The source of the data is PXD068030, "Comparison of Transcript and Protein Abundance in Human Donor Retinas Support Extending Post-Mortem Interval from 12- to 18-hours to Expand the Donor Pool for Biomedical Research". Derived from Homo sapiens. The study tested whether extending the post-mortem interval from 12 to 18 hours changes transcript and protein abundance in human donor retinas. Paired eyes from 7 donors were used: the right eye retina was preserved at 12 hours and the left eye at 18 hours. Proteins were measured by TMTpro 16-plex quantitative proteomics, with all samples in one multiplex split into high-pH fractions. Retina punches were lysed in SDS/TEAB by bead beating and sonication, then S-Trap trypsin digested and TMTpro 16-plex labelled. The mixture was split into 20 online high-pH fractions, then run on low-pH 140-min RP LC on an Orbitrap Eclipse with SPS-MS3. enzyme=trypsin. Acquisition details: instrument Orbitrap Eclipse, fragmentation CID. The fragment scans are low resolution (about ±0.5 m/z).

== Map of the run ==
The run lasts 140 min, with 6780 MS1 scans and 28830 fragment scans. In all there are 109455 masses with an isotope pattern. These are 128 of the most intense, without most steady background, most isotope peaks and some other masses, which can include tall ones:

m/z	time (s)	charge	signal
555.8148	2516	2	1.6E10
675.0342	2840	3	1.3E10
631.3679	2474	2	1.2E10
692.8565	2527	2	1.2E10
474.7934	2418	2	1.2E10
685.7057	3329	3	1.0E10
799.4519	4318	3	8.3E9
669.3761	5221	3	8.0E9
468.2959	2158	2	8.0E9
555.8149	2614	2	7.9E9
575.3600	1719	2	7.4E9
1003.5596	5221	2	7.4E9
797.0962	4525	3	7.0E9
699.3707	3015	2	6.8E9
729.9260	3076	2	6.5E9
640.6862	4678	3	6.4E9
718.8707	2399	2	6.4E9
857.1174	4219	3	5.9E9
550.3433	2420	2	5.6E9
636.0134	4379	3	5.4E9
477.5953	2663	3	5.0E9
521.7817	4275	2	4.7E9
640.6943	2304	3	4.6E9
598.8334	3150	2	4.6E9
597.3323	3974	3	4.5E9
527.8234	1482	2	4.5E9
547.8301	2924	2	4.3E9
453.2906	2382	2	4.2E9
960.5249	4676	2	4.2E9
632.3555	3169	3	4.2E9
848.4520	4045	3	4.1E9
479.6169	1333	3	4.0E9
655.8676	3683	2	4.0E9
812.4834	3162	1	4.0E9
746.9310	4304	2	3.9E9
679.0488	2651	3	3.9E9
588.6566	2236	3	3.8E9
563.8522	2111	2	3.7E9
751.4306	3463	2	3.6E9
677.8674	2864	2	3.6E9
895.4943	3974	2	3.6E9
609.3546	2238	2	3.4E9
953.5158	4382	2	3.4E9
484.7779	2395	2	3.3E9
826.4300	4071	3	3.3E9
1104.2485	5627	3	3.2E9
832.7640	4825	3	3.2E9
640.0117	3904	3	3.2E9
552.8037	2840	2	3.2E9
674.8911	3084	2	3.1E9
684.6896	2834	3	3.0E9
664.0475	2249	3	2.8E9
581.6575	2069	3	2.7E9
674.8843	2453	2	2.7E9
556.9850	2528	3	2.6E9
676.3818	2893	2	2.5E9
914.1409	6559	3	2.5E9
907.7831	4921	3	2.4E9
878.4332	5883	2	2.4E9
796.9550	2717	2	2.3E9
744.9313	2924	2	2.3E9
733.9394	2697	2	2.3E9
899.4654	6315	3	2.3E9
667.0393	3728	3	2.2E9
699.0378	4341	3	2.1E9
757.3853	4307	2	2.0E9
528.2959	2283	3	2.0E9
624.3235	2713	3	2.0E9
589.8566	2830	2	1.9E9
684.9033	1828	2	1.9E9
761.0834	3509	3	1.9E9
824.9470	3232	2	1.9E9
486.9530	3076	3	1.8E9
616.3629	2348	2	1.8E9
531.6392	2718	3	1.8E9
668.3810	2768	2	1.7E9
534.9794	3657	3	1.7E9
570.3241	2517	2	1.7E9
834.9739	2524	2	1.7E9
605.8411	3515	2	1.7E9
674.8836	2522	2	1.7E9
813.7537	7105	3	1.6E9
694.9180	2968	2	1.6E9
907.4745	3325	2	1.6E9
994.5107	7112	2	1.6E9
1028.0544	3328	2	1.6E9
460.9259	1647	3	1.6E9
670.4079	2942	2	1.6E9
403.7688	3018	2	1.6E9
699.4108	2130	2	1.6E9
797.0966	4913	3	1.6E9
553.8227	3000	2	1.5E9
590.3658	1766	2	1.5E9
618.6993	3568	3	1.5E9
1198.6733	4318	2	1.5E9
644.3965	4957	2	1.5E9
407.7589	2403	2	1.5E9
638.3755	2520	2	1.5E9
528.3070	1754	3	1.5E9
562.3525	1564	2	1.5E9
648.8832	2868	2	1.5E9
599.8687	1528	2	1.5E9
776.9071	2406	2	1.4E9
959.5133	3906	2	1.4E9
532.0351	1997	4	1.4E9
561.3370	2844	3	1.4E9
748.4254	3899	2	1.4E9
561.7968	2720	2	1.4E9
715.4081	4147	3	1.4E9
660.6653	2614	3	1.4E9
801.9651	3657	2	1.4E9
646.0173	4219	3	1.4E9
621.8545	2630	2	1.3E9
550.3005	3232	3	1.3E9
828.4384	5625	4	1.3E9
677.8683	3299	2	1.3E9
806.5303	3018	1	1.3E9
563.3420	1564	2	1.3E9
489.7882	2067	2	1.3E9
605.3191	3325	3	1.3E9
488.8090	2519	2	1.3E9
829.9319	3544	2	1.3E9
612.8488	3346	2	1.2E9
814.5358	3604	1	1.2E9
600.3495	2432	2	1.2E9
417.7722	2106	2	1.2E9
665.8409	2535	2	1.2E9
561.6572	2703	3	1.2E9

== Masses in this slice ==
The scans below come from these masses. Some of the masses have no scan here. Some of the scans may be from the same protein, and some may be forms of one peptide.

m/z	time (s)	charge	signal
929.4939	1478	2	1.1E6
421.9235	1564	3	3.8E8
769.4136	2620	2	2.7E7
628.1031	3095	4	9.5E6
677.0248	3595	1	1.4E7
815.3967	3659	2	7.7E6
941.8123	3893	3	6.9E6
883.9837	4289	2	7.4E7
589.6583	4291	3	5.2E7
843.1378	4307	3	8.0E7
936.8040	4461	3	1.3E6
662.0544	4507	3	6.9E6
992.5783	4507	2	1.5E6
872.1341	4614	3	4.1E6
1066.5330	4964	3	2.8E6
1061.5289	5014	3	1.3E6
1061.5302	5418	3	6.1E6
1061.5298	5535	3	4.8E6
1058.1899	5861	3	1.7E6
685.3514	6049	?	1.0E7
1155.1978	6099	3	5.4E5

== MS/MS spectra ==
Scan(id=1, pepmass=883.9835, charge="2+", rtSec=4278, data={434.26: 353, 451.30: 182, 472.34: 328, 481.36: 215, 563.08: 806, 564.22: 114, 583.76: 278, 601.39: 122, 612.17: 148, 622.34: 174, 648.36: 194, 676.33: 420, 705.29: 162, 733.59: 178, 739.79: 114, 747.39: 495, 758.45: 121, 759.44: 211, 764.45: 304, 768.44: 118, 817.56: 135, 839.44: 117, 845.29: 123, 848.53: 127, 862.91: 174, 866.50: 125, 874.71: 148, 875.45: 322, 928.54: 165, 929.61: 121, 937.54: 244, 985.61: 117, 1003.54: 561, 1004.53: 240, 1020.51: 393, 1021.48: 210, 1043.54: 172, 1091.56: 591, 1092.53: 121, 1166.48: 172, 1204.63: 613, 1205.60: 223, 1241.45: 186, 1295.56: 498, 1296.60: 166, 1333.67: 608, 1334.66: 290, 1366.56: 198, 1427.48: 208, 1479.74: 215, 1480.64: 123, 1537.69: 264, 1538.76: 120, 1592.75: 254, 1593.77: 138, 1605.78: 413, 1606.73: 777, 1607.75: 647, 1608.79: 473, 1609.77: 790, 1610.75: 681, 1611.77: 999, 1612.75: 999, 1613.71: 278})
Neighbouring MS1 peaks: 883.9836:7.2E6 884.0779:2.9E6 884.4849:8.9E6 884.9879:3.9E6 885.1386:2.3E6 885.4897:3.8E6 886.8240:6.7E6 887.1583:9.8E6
Assignment: (tmtpro)-EELAQQYEAILR [0.99]
Source protein: Synaptic vesicle glycoprotein 2A (SV2A, Q7L0J3)
Peak identities:
434.26  b1+
472.34  y4+
601.39  y5+
648.36  a3+
676.33  b3+
747.39  b4+
764.45  y6+
1003.54  b6+
1004.53  b6+ isotope
1020.51  y8+
1021.48  y8+ isotope
1091.56  y9+
1092.53  y9+ isotope
1166.48  b7+
1204.63  y10+
1205.60  y10+ isotope
1295.56  b8+
1296.60  b8+ isotope
1333.67  y11+
1334.66  y11+ isotope
1366.56  b9+
1479.74  b10+
1480.64  b10+ isotope
1592.75  b11+
1593.77  b11+ isotope

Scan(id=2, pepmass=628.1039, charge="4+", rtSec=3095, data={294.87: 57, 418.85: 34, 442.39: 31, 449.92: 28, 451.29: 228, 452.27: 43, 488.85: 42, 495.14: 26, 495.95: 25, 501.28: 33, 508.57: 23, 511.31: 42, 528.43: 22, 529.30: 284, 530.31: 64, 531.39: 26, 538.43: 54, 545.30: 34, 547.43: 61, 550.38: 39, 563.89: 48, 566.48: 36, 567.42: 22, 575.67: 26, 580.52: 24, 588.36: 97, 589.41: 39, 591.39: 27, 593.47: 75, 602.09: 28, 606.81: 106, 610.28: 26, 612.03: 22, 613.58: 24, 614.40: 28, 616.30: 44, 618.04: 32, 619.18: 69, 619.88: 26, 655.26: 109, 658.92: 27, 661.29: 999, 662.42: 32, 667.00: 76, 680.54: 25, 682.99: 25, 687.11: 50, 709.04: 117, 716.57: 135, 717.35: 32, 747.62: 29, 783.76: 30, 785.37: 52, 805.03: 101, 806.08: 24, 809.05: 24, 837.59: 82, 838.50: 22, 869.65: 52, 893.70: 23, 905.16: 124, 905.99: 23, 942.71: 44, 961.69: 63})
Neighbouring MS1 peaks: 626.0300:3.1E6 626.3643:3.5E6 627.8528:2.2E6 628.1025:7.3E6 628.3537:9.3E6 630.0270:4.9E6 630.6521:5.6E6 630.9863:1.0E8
Assignment: (tmtpro)-SHPPIGTVGLTEDEAIHK(tmtpro) [0.99]
Source protein: Glutathione reductase, mitochondrial (GSR, P00390)
Peak identities:
451.29  y1+
452.27  y1+ isotope
501.28  a2+
529.30  b2+
530.31  b2+ isotope
588.36  y2+
589.41  y2+ isotope
655.26  y16-H2O+++
661.29  y16+++
709.04  y10++
805.03  b13++
837.59  y13++
905.16  b15++

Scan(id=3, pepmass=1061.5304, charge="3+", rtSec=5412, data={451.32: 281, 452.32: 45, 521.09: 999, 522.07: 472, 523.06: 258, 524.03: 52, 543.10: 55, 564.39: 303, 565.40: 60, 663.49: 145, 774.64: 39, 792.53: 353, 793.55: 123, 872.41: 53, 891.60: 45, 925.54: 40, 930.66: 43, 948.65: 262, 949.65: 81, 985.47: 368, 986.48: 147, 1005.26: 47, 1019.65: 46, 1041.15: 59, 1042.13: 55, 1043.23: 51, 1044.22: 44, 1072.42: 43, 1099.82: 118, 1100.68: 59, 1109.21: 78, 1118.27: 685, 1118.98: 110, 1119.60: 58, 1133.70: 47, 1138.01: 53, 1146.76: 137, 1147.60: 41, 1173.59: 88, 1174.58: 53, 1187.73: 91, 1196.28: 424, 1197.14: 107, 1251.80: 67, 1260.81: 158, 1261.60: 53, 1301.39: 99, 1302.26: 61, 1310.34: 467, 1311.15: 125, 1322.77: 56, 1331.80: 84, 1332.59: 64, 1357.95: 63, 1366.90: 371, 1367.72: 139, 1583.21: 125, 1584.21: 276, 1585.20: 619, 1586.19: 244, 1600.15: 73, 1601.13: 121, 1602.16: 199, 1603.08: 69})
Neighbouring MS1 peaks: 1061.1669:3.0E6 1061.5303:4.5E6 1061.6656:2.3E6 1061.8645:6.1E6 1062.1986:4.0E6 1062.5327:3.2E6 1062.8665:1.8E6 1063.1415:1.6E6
Assignment: (tmtpro)-SFDSMISTN(deam)C(cam)TEELENAGVEVLK(tmtpro) [0.75]; (tmtpro)-SFDSMISTNC(cam)TEELEN(deam)AGVEVLK(tmtpro) [0.10]
Source protein: Glutathione reductase, mitochondrial (GSR, P00390)
Peak identities, taking the likeliest candidate:
451.32  y1+
452.32  y1+ isotope
564.39  y2+
565.40  y2+ isotope
663.49  y3+
792.53  y4+
793.55  y4+ isotope
872.41  b5+
891.60  y5+
930.66  y6-H2O+
948.65  y6+
949.65  y6+ isotope
985.47  b6+
986.48  b6+ isotope
1019.65  y7+
1072.42  b7+
1099.82  y17++
1118.27  b17++
1133.70  y8+
1146.76  b18++
1173.59  b8+
1174.58  b8+ isotope
1196.28  b19++
1260.81  b20++
1301.39  b21-H2O++
1310.34  b21++
1322.77  y21++
1366.90  b22++

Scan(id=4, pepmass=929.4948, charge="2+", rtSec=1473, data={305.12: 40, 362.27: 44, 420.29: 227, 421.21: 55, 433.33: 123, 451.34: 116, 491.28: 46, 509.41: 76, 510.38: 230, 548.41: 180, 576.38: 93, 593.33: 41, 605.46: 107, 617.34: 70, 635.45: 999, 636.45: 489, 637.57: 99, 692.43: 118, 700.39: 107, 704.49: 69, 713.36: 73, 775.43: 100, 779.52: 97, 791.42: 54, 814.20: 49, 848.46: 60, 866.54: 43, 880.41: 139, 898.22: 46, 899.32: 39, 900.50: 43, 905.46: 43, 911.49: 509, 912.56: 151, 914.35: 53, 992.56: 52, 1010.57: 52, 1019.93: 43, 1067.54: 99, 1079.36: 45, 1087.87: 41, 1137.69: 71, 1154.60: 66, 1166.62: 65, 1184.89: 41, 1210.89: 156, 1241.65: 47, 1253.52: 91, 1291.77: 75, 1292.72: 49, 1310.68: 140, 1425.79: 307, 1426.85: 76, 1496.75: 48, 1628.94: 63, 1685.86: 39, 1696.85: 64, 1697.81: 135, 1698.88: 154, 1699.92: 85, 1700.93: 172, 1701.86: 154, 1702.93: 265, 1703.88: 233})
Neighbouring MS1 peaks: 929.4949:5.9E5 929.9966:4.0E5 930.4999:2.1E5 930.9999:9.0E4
Assignment: (tmtpro)-GAPSSSGGSSSSGPK(tmtpro) [0.99]
Source protein: Serine/threonine-protein kinase DCLK2 (DCLK2, Q8N568)
Peak identities:
362.27  b1+
433.33  b2+
451.34  y1+
548.41  y2+
605.46  y3+
617.34  b4+
692.43  y4+
704.49  b5+
713.36  y13++
779.52  y5+
791.42  b6+
848.46  b7+
866.54  y6+
905.46  b8+
1010.57  y8+
1067.54  y9+
1137.69  y10-NH3+
1154.60  y10+
1166.62  b11+
1241.65  y11+
1253.52  b12+
1310.68  b13+
1425.79  y13+
1426.85  y13+ isotope
1496.75  y14+

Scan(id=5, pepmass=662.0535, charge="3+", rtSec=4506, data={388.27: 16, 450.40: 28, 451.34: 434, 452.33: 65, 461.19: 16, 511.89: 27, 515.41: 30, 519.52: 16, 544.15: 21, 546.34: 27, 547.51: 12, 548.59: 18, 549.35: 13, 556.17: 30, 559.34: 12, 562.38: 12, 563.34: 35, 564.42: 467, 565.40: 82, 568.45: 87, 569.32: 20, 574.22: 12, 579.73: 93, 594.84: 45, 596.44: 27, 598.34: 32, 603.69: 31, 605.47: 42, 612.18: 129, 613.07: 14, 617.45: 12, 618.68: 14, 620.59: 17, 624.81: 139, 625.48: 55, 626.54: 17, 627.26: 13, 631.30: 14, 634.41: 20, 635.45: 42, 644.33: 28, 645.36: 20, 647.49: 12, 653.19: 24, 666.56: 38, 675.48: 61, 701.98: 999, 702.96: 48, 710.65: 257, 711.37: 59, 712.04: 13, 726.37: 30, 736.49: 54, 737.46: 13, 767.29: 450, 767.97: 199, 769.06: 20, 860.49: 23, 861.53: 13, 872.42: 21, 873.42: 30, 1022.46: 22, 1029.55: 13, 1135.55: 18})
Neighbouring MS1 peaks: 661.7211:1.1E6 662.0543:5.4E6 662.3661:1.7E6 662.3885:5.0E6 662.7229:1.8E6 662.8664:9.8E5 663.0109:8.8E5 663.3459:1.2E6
Assignment: (tmtpro)-GSISEDELITAIK(tmtpro) [0.99]
Source protein: Reticulon-1 (RTN1, Q16799)
Peak identities:
451.34  y1+
452.33  y1+ isotope
511.89  b7++
564.42  y2+
565.40  y2+ isotope
568.45  b8++
624.81  b9++
635.45  y3+
675.48  b10++
701.98  b11-H2O++
710.65  b11++
736.49  y4+
737.46  y4+ isotope
767.29  b12++
1022.46  b7+

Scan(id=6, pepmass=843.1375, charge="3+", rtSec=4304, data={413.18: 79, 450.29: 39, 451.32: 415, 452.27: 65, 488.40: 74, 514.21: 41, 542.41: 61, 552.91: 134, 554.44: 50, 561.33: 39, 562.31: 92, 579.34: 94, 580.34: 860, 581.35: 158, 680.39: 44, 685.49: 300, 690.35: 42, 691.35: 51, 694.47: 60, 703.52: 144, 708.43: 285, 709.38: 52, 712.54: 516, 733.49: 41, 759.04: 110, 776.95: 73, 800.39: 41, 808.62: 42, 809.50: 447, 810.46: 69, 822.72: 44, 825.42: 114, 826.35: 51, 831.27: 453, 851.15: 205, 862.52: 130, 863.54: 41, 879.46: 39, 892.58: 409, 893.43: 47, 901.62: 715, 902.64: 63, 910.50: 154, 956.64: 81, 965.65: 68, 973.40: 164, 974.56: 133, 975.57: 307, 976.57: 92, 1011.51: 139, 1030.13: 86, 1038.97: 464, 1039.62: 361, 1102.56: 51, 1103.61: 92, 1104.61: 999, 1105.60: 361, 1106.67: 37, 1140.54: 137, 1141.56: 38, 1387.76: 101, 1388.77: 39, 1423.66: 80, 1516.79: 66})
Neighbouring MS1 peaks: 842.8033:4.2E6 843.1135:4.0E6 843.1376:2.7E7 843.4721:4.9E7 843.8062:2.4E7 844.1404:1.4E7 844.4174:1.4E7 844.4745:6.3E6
Assignment: (tmtpro)-ITLTEIEPSVETTTQEK(tmtpro) [0.99]
Source protein: Reticulon-1 (RTN1, Q16799)
Peak identities:
451.32  y1+
452.27  y1+ isotope
552.91  b7++
562.31  y2-H2O+
580.34  y2+
581.35  y2+ isotope
685.49  b10-H2O++
690.35  y3-H2O+
691.35  y3-NH3+
694.47  b10++
703.52  y10-H2O++
708.43  y3+
709.38  y3+ isotope
712.54  y10++
733.49  b4+
759.04  b11++
776.95  y11++
800.39  b12-H2O++
809.50  y4+
810.46  y4+ isotope
851.15  b13-H2O++
862.52  b5+
863.54  b5+ isotope
901.62  b14-H2O++
910.50  y5+
965.65  b15-H2O++
975.57  b6+
976.57  b6+ isotope
1011.51  y6+
1030.13  b16-H2O++
1038.97  b16++
1104.61  b7+
1105.60  b7+ isotope
1140.54  y7+
1141.56  y7+ isotope
1387.76  b10+
1388.77  b10+ isotope
1423.66  y10+
1516.79  b11+

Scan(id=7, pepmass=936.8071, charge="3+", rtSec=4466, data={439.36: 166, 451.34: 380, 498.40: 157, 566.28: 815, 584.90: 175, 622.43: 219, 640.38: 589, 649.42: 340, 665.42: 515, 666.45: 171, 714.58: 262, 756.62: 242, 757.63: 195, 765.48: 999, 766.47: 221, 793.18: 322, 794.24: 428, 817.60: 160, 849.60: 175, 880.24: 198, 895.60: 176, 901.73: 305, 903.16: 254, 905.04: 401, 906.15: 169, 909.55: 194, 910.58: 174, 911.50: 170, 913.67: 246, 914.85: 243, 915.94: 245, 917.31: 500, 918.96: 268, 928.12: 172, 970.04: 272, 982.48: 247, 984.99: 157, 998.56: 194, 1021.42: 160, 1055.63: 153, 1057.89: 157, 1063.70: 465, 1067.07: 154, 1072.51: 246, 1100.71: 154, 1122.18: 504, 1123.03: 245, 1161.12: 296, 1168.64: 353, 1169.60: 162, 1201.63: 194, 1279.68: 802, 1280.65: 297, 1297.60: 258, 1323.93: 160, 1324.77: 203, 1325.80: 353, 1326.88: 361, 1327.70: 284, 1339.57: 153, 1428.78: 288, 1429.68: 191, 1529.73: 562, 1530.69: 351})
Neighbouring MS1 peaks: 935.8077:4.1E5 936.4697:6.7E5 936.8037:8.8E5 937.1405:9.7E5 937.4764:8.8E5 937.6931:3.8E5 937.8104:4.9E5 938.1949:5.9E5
Assignment: (tmtpro)-GLFSSDSGIEMTPAESTEVN(deam)K(tmtpro) [0.99]
Source protein: Reticulon-1 (RTN1, Q16799)
Peak identities:
451.34  y1+
566.28  y2+
622.43  b3+
640.38  b10-H2O++ or y9++
649.42  b10++
665.42  y3+
666.45  y3+ isotope
756.62  y11++ or b12-H2O++
765.48  b12++
849.60  b14++
895.60  y5+
905.04  b15-H2O++
982.48  y6+
998.56  b7+
1055.63  b8+
1063.70  b18-H2O++
1072.51  b18++
1122.18  b19++
1168.64  b9+
1169.60  b9+ isotope
1279.68  y9+
1280.65  y9+ isotope
1297.60  b10+
1428.78  b11+
1429.68  b11+ isotope
1529.73  b12+
1530.69  b12+ isotope

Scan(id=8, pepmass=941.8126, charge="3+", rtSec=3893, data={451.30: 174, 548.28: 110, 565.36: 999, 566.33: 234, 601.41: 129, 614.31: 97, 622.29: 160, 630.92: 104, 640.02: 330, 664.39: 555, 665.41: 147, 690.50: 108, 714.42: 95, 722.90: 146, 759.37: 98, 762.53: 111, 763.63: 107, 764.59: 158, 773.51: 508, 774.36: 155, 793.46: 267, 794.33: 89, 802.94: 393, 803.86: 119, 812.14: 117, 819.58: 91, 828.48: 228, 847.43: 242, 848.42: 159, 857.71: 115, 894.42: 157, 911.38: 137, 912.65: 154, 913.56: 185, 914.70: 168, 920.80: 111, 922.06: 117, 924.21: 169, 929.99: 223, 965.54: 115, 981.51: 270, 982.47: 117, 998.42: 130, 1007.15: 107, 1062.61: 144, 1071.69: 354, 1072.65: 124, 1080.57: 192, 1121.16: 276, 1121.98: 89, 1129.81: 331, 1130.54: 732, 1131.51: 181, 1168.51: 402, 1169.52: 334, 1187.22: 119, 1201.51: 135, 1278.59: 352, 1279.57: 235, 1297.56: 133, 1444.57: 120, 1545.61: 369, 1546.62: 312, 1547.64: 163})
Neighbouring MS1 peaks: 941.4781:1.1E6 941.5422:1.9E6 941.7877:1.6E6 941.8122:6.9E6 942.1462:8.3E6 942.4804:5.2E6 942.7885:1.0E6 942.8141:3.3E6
Compared with scan 7, the neutral mass is about 15.02 Da heavier. The peaks in common include scan 7's b3+, b7+, b9+, b10+ and y1+. Shifted by that mass, divided by the ion's charge: scan 7's b19++ to 1129.81.
Assignment: (tmtpro)-GLFSSDSGIEM(ox)TPAESTEVNK(tmtpro) [0.99]
Source protein: Reticulon-1 (RTN1, Q16799)
Peak identities:
451.30  y1+
548.28  y2-NH3+
565.36  y2+
566.33  y2+ isotope
622.29  b3+
640.02  y9++
664.39  y3+
665.41  y3+ isotope
690.50  y10++
722.90  b11++
773.51  b12++
793.46  y4+
794.33  y4+ isotope
828.48  y12++
857.71  b14++
894.42  y5+
911.38  b6+
913.56  y14++
922.06  b15++
965.54  b16++
981.51  y6+
982.47  y6+ isotope
998.42  b7+
1007.15  b17-H2O++
1071.69  b18-H2O++
1080.57  b18++
1121.16  b19-H2O++
1129.81  b19++
1168.51  b9+
1169.52  b9+ isotope
1187.22  b20++
1278.59  y9+
1279.57  y9+ isotope
1297.56  b10+
1444.57  b11+
1545.61  b12+
1546.62  b12+ isotope

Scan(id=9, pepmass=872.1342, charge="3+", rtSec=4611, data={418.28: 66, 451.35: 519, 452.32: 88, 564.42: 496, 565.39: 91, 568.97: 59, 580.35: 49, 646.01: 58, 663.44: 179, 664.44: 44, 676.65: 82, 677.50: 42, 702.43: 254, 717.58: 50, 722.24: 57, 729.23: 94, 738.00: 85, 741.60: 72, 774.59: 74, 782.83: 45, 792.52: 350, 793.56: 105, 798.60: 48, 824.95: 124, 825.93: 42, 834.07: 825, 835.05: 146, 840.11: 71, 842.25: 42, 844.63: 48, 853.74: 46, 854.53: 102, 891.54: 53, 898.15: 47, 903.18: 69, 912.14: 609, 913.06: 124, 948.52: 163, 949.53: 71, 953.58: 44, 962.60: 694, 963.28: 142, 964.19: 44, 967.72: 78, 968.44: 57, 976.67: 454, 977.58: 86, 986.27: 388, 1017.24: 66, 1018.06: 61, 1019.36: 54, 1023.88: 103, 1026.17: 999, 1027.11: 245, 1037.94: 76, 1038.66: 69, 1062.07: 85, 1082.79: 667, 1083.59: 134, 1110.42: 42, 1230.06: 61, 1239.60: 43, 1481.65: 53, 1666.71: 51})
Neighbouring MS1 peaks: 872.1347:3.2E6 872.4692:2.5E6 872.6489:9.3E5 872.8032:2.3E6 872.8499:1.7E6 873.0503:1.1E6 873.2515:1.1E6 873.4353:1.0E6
Assignment: (tmtpro)-ISTNC(cam)TEELENAGVEVLK(tmtpro) [0.99]
Source protein: Glutathione reductase, mitochondrial (GSR, P00390)
Peak identities:
418.28  b1+
451.35  y1+
452.32  y1+ isotope
564.42  y2+
565.39  y2+ isotope
663.44  y3+
664.44  y3+ isotope
676.65  b9++
702.43  b4-H2O+
741.60  b10++
774.59  y4-H2O+
792.52  y4+
793.56  y4+ isotope
798.60  b11++
824.95  b12-H2O++
834.07  b12++
891.54  y5+
912.14  b14++
976.67  b15++
1026.17  b16++
1082.79  b17++
1110.42  b7+
1239.60  b8+
1481.65  b10+
1666.71  b12+

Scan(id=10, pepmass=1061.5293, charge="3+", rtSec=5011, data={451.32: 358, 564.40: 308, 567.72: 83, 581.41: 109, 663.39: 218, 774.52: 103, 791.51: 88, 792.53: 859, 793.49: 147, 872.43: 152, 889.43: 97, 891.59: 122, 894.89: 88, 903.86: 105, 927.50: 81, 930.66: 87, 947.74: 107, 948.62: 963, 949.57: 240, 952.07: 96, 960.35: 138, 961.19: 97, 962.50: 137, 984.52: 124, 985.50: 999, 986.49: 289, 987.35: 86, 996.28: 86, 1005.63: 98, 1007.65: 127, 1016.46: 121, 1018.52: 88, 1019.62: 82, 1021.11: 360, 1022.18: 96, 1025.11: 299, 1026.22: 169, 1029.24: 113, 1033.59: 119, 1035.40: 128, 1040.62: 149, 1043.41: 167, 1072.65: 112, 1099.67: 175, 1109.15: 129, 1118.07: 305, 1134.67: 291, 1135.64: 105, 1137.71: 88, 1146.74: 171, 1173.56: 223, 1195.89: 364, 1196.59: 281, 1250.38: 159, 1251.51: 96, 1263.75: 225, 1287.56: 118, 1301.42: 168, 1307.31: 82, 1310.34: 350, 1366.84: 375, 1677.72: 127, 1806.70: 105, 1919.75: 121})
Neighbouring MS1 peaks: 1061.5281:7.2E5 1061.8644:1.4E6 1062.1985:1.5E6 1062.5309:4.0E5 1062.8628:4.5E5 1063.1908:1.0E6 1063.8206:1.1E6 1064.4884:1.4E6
Relative to scan 9, this peptide measures about 568.19 Da heavier. Recurring here: scan 9's y1+, y2+, y3+, y4+ and y5+. Moved by the same mass, divided by the ion's charge: that scan's b9++ to 960.35 (b14++ here), b12++ to 1118.07 (b17++ here), b14++ to 1195.89 (b19++ here), b16++ to 1310.34 (b21++ here), b17++ to 1366.84 (b22++ here).
Assignment: (tmtpro)-SFDSMISTNC(cam)TEELEN(deam)AGVEVLK(tmtpro) [0.98]
Source protein: Glutathione reductase, mitochondrial (GSR, P00390)
Peak identities:
451.32  y1+
564.40  y2+
663.39  y3+
774.52  y4-H2O+
792.53  y4+
793.49  y4+ isotope
872.43  b5+
891.59  y5+
894.89  b13-H2O++
903.86  b13++
930.66  y6-H2O+
948.62  y6+
949.57  y6+ isotope
960.35  b14++
985.50  b6+
986.49  b6+ isotope
1005.63  y15++
1019.62  y7+
1025.11  b15++
1072.65  b7+
1099.67  y17++
1109.15  b17-H2O++
1118.07  b17++
1134.67  y8+
1135.64  y8+ isotope
1137.71  b18-H2O++
1146.74  b18++
1173.56  b8+
1195.89  b19++
1263.75  y9+
1287.56  b9+
1310.34  b21++
1366.84  b22++
1677.72  b12+
1806.70  b13+
1919.75  b14+

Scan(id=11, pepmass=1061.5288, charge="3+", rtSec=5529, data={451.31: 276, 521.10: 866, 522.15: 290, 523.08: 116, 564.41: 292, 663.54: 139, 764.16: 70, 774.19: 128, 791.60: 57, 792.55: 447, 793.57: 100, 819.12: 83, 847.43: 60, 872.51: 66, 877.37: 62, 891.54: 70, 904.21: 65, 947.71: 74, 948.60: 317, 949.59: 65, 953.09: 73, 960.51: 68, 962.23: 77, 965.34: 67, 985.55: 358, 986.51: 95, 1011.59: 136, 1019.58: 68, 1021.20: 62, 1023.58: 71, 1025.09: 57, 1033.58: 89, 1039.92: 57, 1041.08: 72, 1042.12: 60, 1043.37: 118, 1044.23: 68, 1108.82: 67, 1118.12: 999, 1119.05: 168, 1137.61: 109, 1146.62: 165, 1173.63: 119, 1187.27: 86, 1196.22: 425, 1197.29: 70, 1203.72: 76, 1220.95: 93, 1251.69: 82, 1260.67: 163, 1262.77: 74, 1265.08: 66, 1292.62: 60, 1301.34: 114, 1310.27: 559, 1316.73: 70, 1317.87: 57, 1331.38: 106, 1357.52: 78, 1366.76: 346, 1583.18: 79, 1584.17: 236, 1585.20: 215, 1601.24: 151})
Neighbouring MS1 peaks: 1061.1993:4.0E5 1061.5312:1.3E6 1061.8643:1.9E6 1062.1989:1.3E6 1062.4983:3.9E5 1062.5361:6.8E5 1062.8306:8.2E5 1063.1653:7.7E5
Same precursor as scan 10, but 9 min later. A modification may sit on another residue here, which would move the fragments between the two sites. Shared peaks include that scan's b22++, y1+, y2+, y3+, y4+, y5+, y6+ and y7+.
Assignment: (tmtpro)-SFDSMISTN(deam)C(cam)TEELENAGVEVLK(tmtpro) [0.75]; (tmtpro)-SFDSMISTNC(cam)TEELEN(deam)AGVEVLK(tmtpro) [0.20]
Source protein: Glutathione reductase, mitochondrial (GSR, P00390)
Peak identities, taking the likeliest candidate:
451.31  y1+
564.41  y2+
663.54  y3+
792.55  y4+
793.57  y4+ isotope
872.51  b5+
891.54  y5+
948.60  y6+
949.59  y6+ isotope
985.55  b6+
986.51  b6+ isotope
1019.58  y7+
1118.12  b17++
1137.61  b18-H2O++
1146.62  b18++
1173.63  b8+
1187.27  b19-H2O++
1196.22  b19++
1251.69  b20-H2O++
1260.67  b20++ or a9+
1262.77  y9+
1265.08  y20++
1301.34  b21-H2O++
1310.27  b21++
1366.76  b22++

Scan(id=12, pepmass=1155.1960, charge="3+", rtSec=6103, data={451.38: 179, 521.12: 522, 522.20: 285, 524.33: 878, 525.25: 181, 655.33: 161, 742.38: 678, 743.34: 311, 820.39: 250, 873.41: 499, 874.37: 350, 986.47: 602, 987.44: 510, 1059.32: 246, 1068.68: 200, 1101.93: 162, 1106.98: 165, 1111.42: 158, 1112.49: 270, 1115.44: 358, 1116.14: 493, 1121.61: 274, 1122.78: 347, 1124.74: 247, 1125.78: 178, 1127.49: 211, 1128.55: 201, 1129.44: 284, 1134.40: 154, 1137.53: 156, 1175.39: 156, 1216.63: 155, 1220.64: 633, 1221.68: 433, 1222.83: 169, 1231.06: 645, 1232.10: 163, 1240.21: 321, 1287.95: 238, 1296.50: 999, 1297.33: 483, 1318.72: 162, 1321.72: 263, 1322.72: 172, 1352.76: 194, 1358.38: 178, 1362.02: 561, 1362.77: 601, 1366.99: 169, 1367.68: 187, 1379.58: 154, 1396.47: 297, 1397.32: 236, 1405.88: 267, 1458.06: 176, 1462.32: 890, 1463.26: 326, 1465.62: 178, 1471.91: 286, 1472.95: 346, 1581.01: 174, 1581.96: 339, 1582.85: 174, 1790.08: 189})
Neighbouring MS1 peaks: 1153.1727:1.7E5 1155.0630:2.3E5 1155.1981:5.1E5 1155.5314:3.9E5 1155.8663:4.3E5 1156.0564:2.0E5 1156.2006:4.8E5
Assignment: (tmtpro)-EEDAASTLVTGSEYETM(ox)LTEIMSMGYER [0.90]
Source protein: UV excision repair protein RAD23 homolog A (RAD23A, P54725)
Peak identities:
524.33  y4+
525.25  y4+ isotope
655.33  y5+
742.38  y6+
743.34  y6+ isotope
820.39  b5+
873.41  y7+
874.37  y7+ isotope
986.47  y8+
1115.44  y9+
1121.61  b8+
1122.78  y19++
1124.74  b18++
1175.39  b19++
1216.63  y10+
1220.64  b9+
1221.68  b9+ isotope
1296.50  b21++
1321.72  b10+
1352.76  b22-H2O++
1358.38  y24++
1362.02  b22++
1396.47  b23-H2O++
1581.01  b26++

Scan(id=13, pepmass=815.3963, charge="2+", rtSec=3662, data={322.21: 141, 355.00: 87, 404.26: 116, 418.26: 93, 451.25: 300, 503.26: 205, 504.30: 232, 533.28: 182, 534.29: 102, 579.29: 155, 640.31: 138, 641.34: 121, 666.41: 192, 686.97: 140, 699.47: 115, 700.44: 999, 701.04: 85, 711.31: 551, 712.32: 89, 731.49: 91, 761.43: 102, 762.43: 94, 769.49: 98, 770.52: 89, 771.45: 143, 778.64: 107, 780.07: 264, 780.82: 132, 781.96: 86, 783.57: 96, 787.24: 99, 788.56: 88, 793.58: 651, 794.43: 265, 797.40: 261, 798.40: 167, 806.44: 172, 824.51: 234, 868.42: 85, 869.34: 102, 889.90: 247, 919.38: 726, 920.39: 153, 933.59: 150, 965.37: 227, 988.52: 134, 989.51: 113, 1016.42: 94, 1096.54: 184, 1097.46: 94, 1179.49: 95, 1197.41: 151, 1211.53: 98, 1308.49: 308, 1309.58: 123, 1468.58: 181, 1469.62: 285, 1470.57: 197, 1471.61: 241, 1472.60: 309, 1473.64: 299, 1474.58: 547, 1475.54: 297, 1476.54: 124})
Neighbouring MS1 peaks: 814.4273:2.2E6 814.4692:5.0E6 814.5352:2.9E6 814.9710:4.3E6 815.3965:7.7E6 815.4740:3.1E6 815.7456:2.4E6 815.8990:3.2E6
Assignment: (tmtpro)-QYDGTFYEFR [0.98]
Source protein: Protein NipSnap homolog 3B (NIPSNAP3B, Q9BS92)
Peak identities:
322.21  y2+
451.25  y3+
579.29  b2-NH3+
711.31  b3+
712.32  b3+ isotope
761.43  y5+
806.44  p-H2O++
869.34  b5+
919.38  y7+
920.39  y7+ isotope
1016.42  b6+
1179.49  b7+
1197.41  y9+
1308.49  b8+
1309.58  b8+ isotope

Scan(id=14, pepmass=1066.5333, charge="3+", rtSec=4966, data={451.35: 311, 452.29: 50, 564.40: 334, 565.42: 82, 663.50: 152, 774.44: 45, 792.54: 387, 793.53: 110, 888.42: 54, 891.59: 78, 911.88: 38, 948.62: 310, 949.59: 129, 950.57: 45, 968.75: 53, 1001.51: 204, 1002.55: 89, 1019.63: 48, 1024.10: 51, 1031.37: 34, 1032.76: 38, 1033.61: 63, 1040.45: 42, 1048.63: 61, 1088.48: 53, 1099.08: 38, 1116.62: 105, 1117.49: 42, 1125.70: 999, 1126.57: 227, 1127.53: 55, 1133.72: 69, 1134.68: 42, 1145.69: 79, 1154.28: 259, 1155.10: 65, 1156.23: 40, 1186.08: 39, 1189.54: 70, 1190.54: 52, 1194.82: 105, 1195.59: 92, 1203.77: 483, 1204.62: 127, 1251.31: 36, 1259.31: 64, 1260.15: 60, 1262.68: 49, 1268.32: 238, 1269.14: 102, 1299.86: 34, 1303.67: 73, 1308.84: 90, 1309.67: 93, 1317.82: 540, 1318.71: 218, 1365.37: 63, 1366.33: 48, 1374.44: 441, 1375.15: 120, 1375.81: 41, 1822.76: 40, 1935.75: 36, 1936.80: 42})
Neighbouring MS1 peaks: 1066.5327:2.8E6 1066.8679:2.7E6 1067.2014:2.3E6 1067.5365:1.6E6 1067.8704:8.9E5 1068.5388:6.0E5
Compared with scan 10, this peptide measures about 15.01 Da heavier. The peaks in common include that scan's y1+, y2+, y3+, y4+, y5+, y6+ and y7+. Moved by the same mass, divided by the ion's charge: that scan's b17++ to 1125.70, b18++ to 1154.28, b19++ to 1203.77, b21++ to 1317.82, b22++ to 1374.44.
Assignment: (tmtpro)-SFDSM(ox)ISTNC(cam)TEELENAGVEVLK(tmtpro) [0.99]
Source protein: Glutathione reductase, mitochondrial (GSR, P00390)
Peak identities:
451.35  y1+
452.29  y1+ isotope
564.40  y2+
565.42  y2+ isotope
663.50  y3+
792.54  y4+
793.53  y4+ isotope
888.42  b5+
891.59  y5+
911.88  b13++
948.62  y6+
949.59  y6+ isotope
968.75  b14++
1001.51  b6+
1002.55  b6+ isotope
1019.63  y7+
1024.10  b15-H2O++
1088.48  b7+
1099.08  y17++
1116.62  b17-H2O++ or y8-NH3+
1125.70  b17++
1133.72  y8+
1134.68  y8+ isotope
1154.28  b18++
1189.54  b8+
1190.54  b8+ isotope
1194.82  b19-H2O++
1203.77  b19++
1259.31  b20-H2O++
1262.68  y9+
1268.32  b20++
1303.67  b9+
1308.84  b21-H2O++
1317.82  b21++
1365.37  b22-H2O++
1374.44  b22++
1375.81  y10+
1822.76  b13+
1935.75  b14+
1936.80  b14+ isotope

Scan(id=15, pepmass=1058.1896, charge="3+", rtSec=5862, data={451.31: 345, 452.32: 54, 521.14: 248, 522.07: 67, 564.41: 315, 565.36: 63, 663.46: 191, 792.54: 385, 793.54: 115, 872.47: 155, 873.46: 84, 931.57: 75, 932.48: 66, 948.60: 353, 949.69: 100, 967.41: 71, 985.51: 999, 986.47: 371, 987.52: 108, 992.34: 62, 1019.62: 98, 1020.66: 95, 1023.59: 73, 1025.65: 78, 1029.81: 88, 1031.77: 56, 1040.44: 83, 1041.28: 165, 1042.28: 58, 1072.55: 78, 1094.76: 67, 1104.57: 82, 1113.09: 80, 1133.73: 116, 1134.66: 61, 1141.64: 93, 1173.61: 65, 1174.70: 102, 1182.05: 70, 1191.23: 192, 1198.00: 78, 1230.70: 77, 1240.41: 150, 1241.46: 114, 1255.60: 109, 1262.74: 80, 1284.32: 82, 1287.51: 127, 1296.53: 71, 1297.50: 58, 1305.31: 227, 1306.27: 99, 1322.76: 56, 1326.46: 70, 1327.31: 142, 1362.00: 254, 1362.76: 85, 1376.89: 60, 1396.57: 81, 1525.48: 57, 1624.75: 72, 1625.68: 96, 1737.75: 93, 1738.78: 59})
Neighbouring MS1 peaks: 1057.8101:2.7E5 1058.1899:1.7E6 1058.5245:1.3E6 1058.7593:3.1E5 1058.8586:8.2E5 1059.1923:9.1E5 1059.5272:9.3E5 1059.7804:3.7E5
Relative to scan 10, this peptide measures about 10.02 Da lighter. Recurring here: scan 10's b8+, b9+, y1+, y2+, y3+, y4+, y6+ and y7+. Moved by the same mass, divided by the ion's charge: scan 10's b17++ to 1113.09, b18++ to 1141.64, b19++ to 1191.23, b21++ to 1305.31, b22++ to 1362.00.
Assignment: (tmtpro)-SFDSMISTNC(triox)TEELENAGVEVLK(tmtpro) [0.80]
Source protein: Glutathione reductase, mitochondrial (GSR, P00390), if the peptide is right
Peak identities:
451.31  y1+
452.32  y1+ isotope
564.41  y2+
565.36  y2+ isotope
663.46  y3+
792.54  y4+
793.54  y4+ isotope
872.47  b5+
873.46  b5+ isotope
931.57  y6-NH3+
948.60  y6+
949.69  y6+ isotope
967.41  b6-H2O+
985.51  b6+
986.47  b6+ isotope
1019.62  y7+
1072.55  b7+
1094.76  y17++
1113.09  b17++
1133.73  y8+
1134.66  y8+ isotope
1141.64  b18++
1173.61  b8+
1182.05  b19-H2O++
1191.23  b19++
1255.60  b20++
1262.74  y9+
1287.51  b9+
1305.31  b21++
1362.00  b22++

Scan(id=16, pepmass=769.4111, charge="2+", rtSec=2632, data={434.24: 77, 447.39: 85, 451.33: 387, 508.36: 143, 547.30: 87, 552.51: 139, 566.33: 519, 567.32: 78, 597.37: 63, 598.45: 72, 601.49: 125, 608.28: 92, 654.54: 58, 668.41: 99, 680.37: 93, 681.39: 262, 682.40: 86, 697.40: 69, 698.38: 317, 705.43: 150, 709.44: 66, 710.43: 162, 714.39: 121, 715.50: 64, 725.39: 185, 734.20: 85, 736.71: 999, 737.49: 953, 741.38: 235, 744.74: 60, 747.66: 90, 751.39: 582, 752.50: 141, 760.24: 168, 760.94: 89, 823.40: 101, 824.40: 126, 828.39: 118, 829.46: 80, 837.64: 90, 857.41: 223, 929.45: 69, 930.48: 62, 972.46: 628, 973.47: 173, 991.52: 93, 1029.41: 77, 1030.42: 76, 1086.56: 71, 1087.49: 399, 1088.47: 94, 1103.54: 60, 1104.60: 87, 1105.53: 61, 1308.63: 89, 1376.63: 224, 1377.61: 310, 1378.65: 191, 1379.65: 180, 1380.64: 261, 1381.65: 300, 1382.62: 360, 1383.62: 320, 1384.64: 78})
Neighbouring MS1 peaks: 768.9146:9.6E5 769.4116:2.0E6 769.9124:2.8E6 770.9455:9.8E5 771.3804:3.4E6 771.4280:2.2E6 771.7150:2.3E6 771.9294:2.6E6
Assignment: (tmtpro)-GGQYFN(deam)DK(tmtpro) [0.99]
Source protein: Synaptic vesicle glycoprotein 2A (SV2A, Q7L0J3)
Peak identities:
434.24  y1-NH3+
451.33  y1+
547.30  b3+
566.33  y2+
567.32  y2+ isotope
681.39  y3+
682.40  y3+ isotope
710.43  b4+
760.24  p-H2O++
828.39  y4+
829.46  y4+ isotope
857.41  b5+
972.46  b6+
991.52  y5+
1087.49  b7+
1088.47  b7+ isotope

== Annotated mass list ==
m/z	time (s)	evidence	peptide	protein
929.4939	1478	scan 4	(tmtpro)-GAPSSSGGSSSSGPK(tmtpro)	DCLK2
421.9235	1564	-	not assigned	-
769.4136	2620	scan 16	(tmtpro)-GGQYFN(deam)DK(tmtpro)	SV2A
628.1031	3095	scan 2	(tmtpro)-SHPPIGTVGLTEDEAIHK(tmtpro)	GSR
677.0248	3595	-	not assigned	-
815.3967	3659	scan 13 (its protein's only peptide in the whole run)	(tmtpro)-QYDGTFYEFR	NIPSNAP3B (rests on one peptide)
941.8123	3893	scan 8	(tmtpro)-GLFSSDSGIEM(ox)TPAESTEVNK(tmtpro)	RTN1
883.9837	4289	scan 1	(tmtpro)-EELAQQYEAILR	SV2A
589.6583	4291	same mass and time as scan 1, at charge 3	(tmtpro)-EELAQQYEAILR	SV2A
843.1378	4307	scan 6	(tmtpro)-ITLTEIEPSVETTTQEK(tmtpro)	RTN1
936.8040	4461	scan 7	(tmtpro)-GLFSSDSGIEMTPAESTEVN(deam)K(tmtpro)	RTN1
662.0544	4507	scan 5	(tmtpro)-GSISEDELITAIK(tmtpro)	RTN1
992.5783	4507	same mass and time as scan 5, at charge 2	(tmtpro)-GSISEDELITAIK(tmtpro)	RTN1
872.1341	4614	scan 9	(tmtpro)-ISTNC(cam)TEELENAGVEVLK(tmtpro)	GSR
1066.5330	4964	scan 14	(tmtpro)-SFDSM(ox)ISTNC(cam)TEELENAGVEVLK(tmtpro)	GSR
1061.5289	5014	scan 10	(tmtpro)-SFDSMISTNC(cam)TEELEN(deam)AGVEVLK(tmtpro)	GSR
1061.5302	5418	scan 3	(tmtpro)-SFDSMISTN(deam)C(cam)TEELENAGVEVLK(tmtpro) (site uncertain)	GSR
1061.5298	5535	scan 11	(tmtpro)-SFDSMISTN(deam)C(cam)TEELENAGVEVLK(tmtpro) (site uncertain)	GSR
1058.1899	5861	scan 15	(tmtpro)-SFDSMISTNC(triox)TEELENAGVEVLK(tmtpro) (uncertain)	GSR, if the peptide is right
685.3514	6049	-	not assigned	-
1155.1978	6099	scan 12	(tmtpro)-EEDAASTLVTGSEYETM(ox)LTEIMSMGYER	RAD23A

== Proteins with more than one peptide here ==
- Scans 1 and 16: 2 peptides of Synaptic vesicle glycoprotein 2A (SV2A, Q7L0J3). These scans cover residues 146-157 and 508-515 of its 742 residues.
- Scans 2, 3, 9, 10, 11 and 14: 3 peptides of Glutathione reductase, mitochondrial (GSR, P00390). These scans cover residues 269-291 and 417-434 of its 522 residues. Scan 15 may belong here too.
- Scans 5, 6, 7 and 8: 3 peptides of Reticulon-1 (RTN1, Q16799). These scans cover residues 160-180, 283-299 and 349-361 of its 776 residues.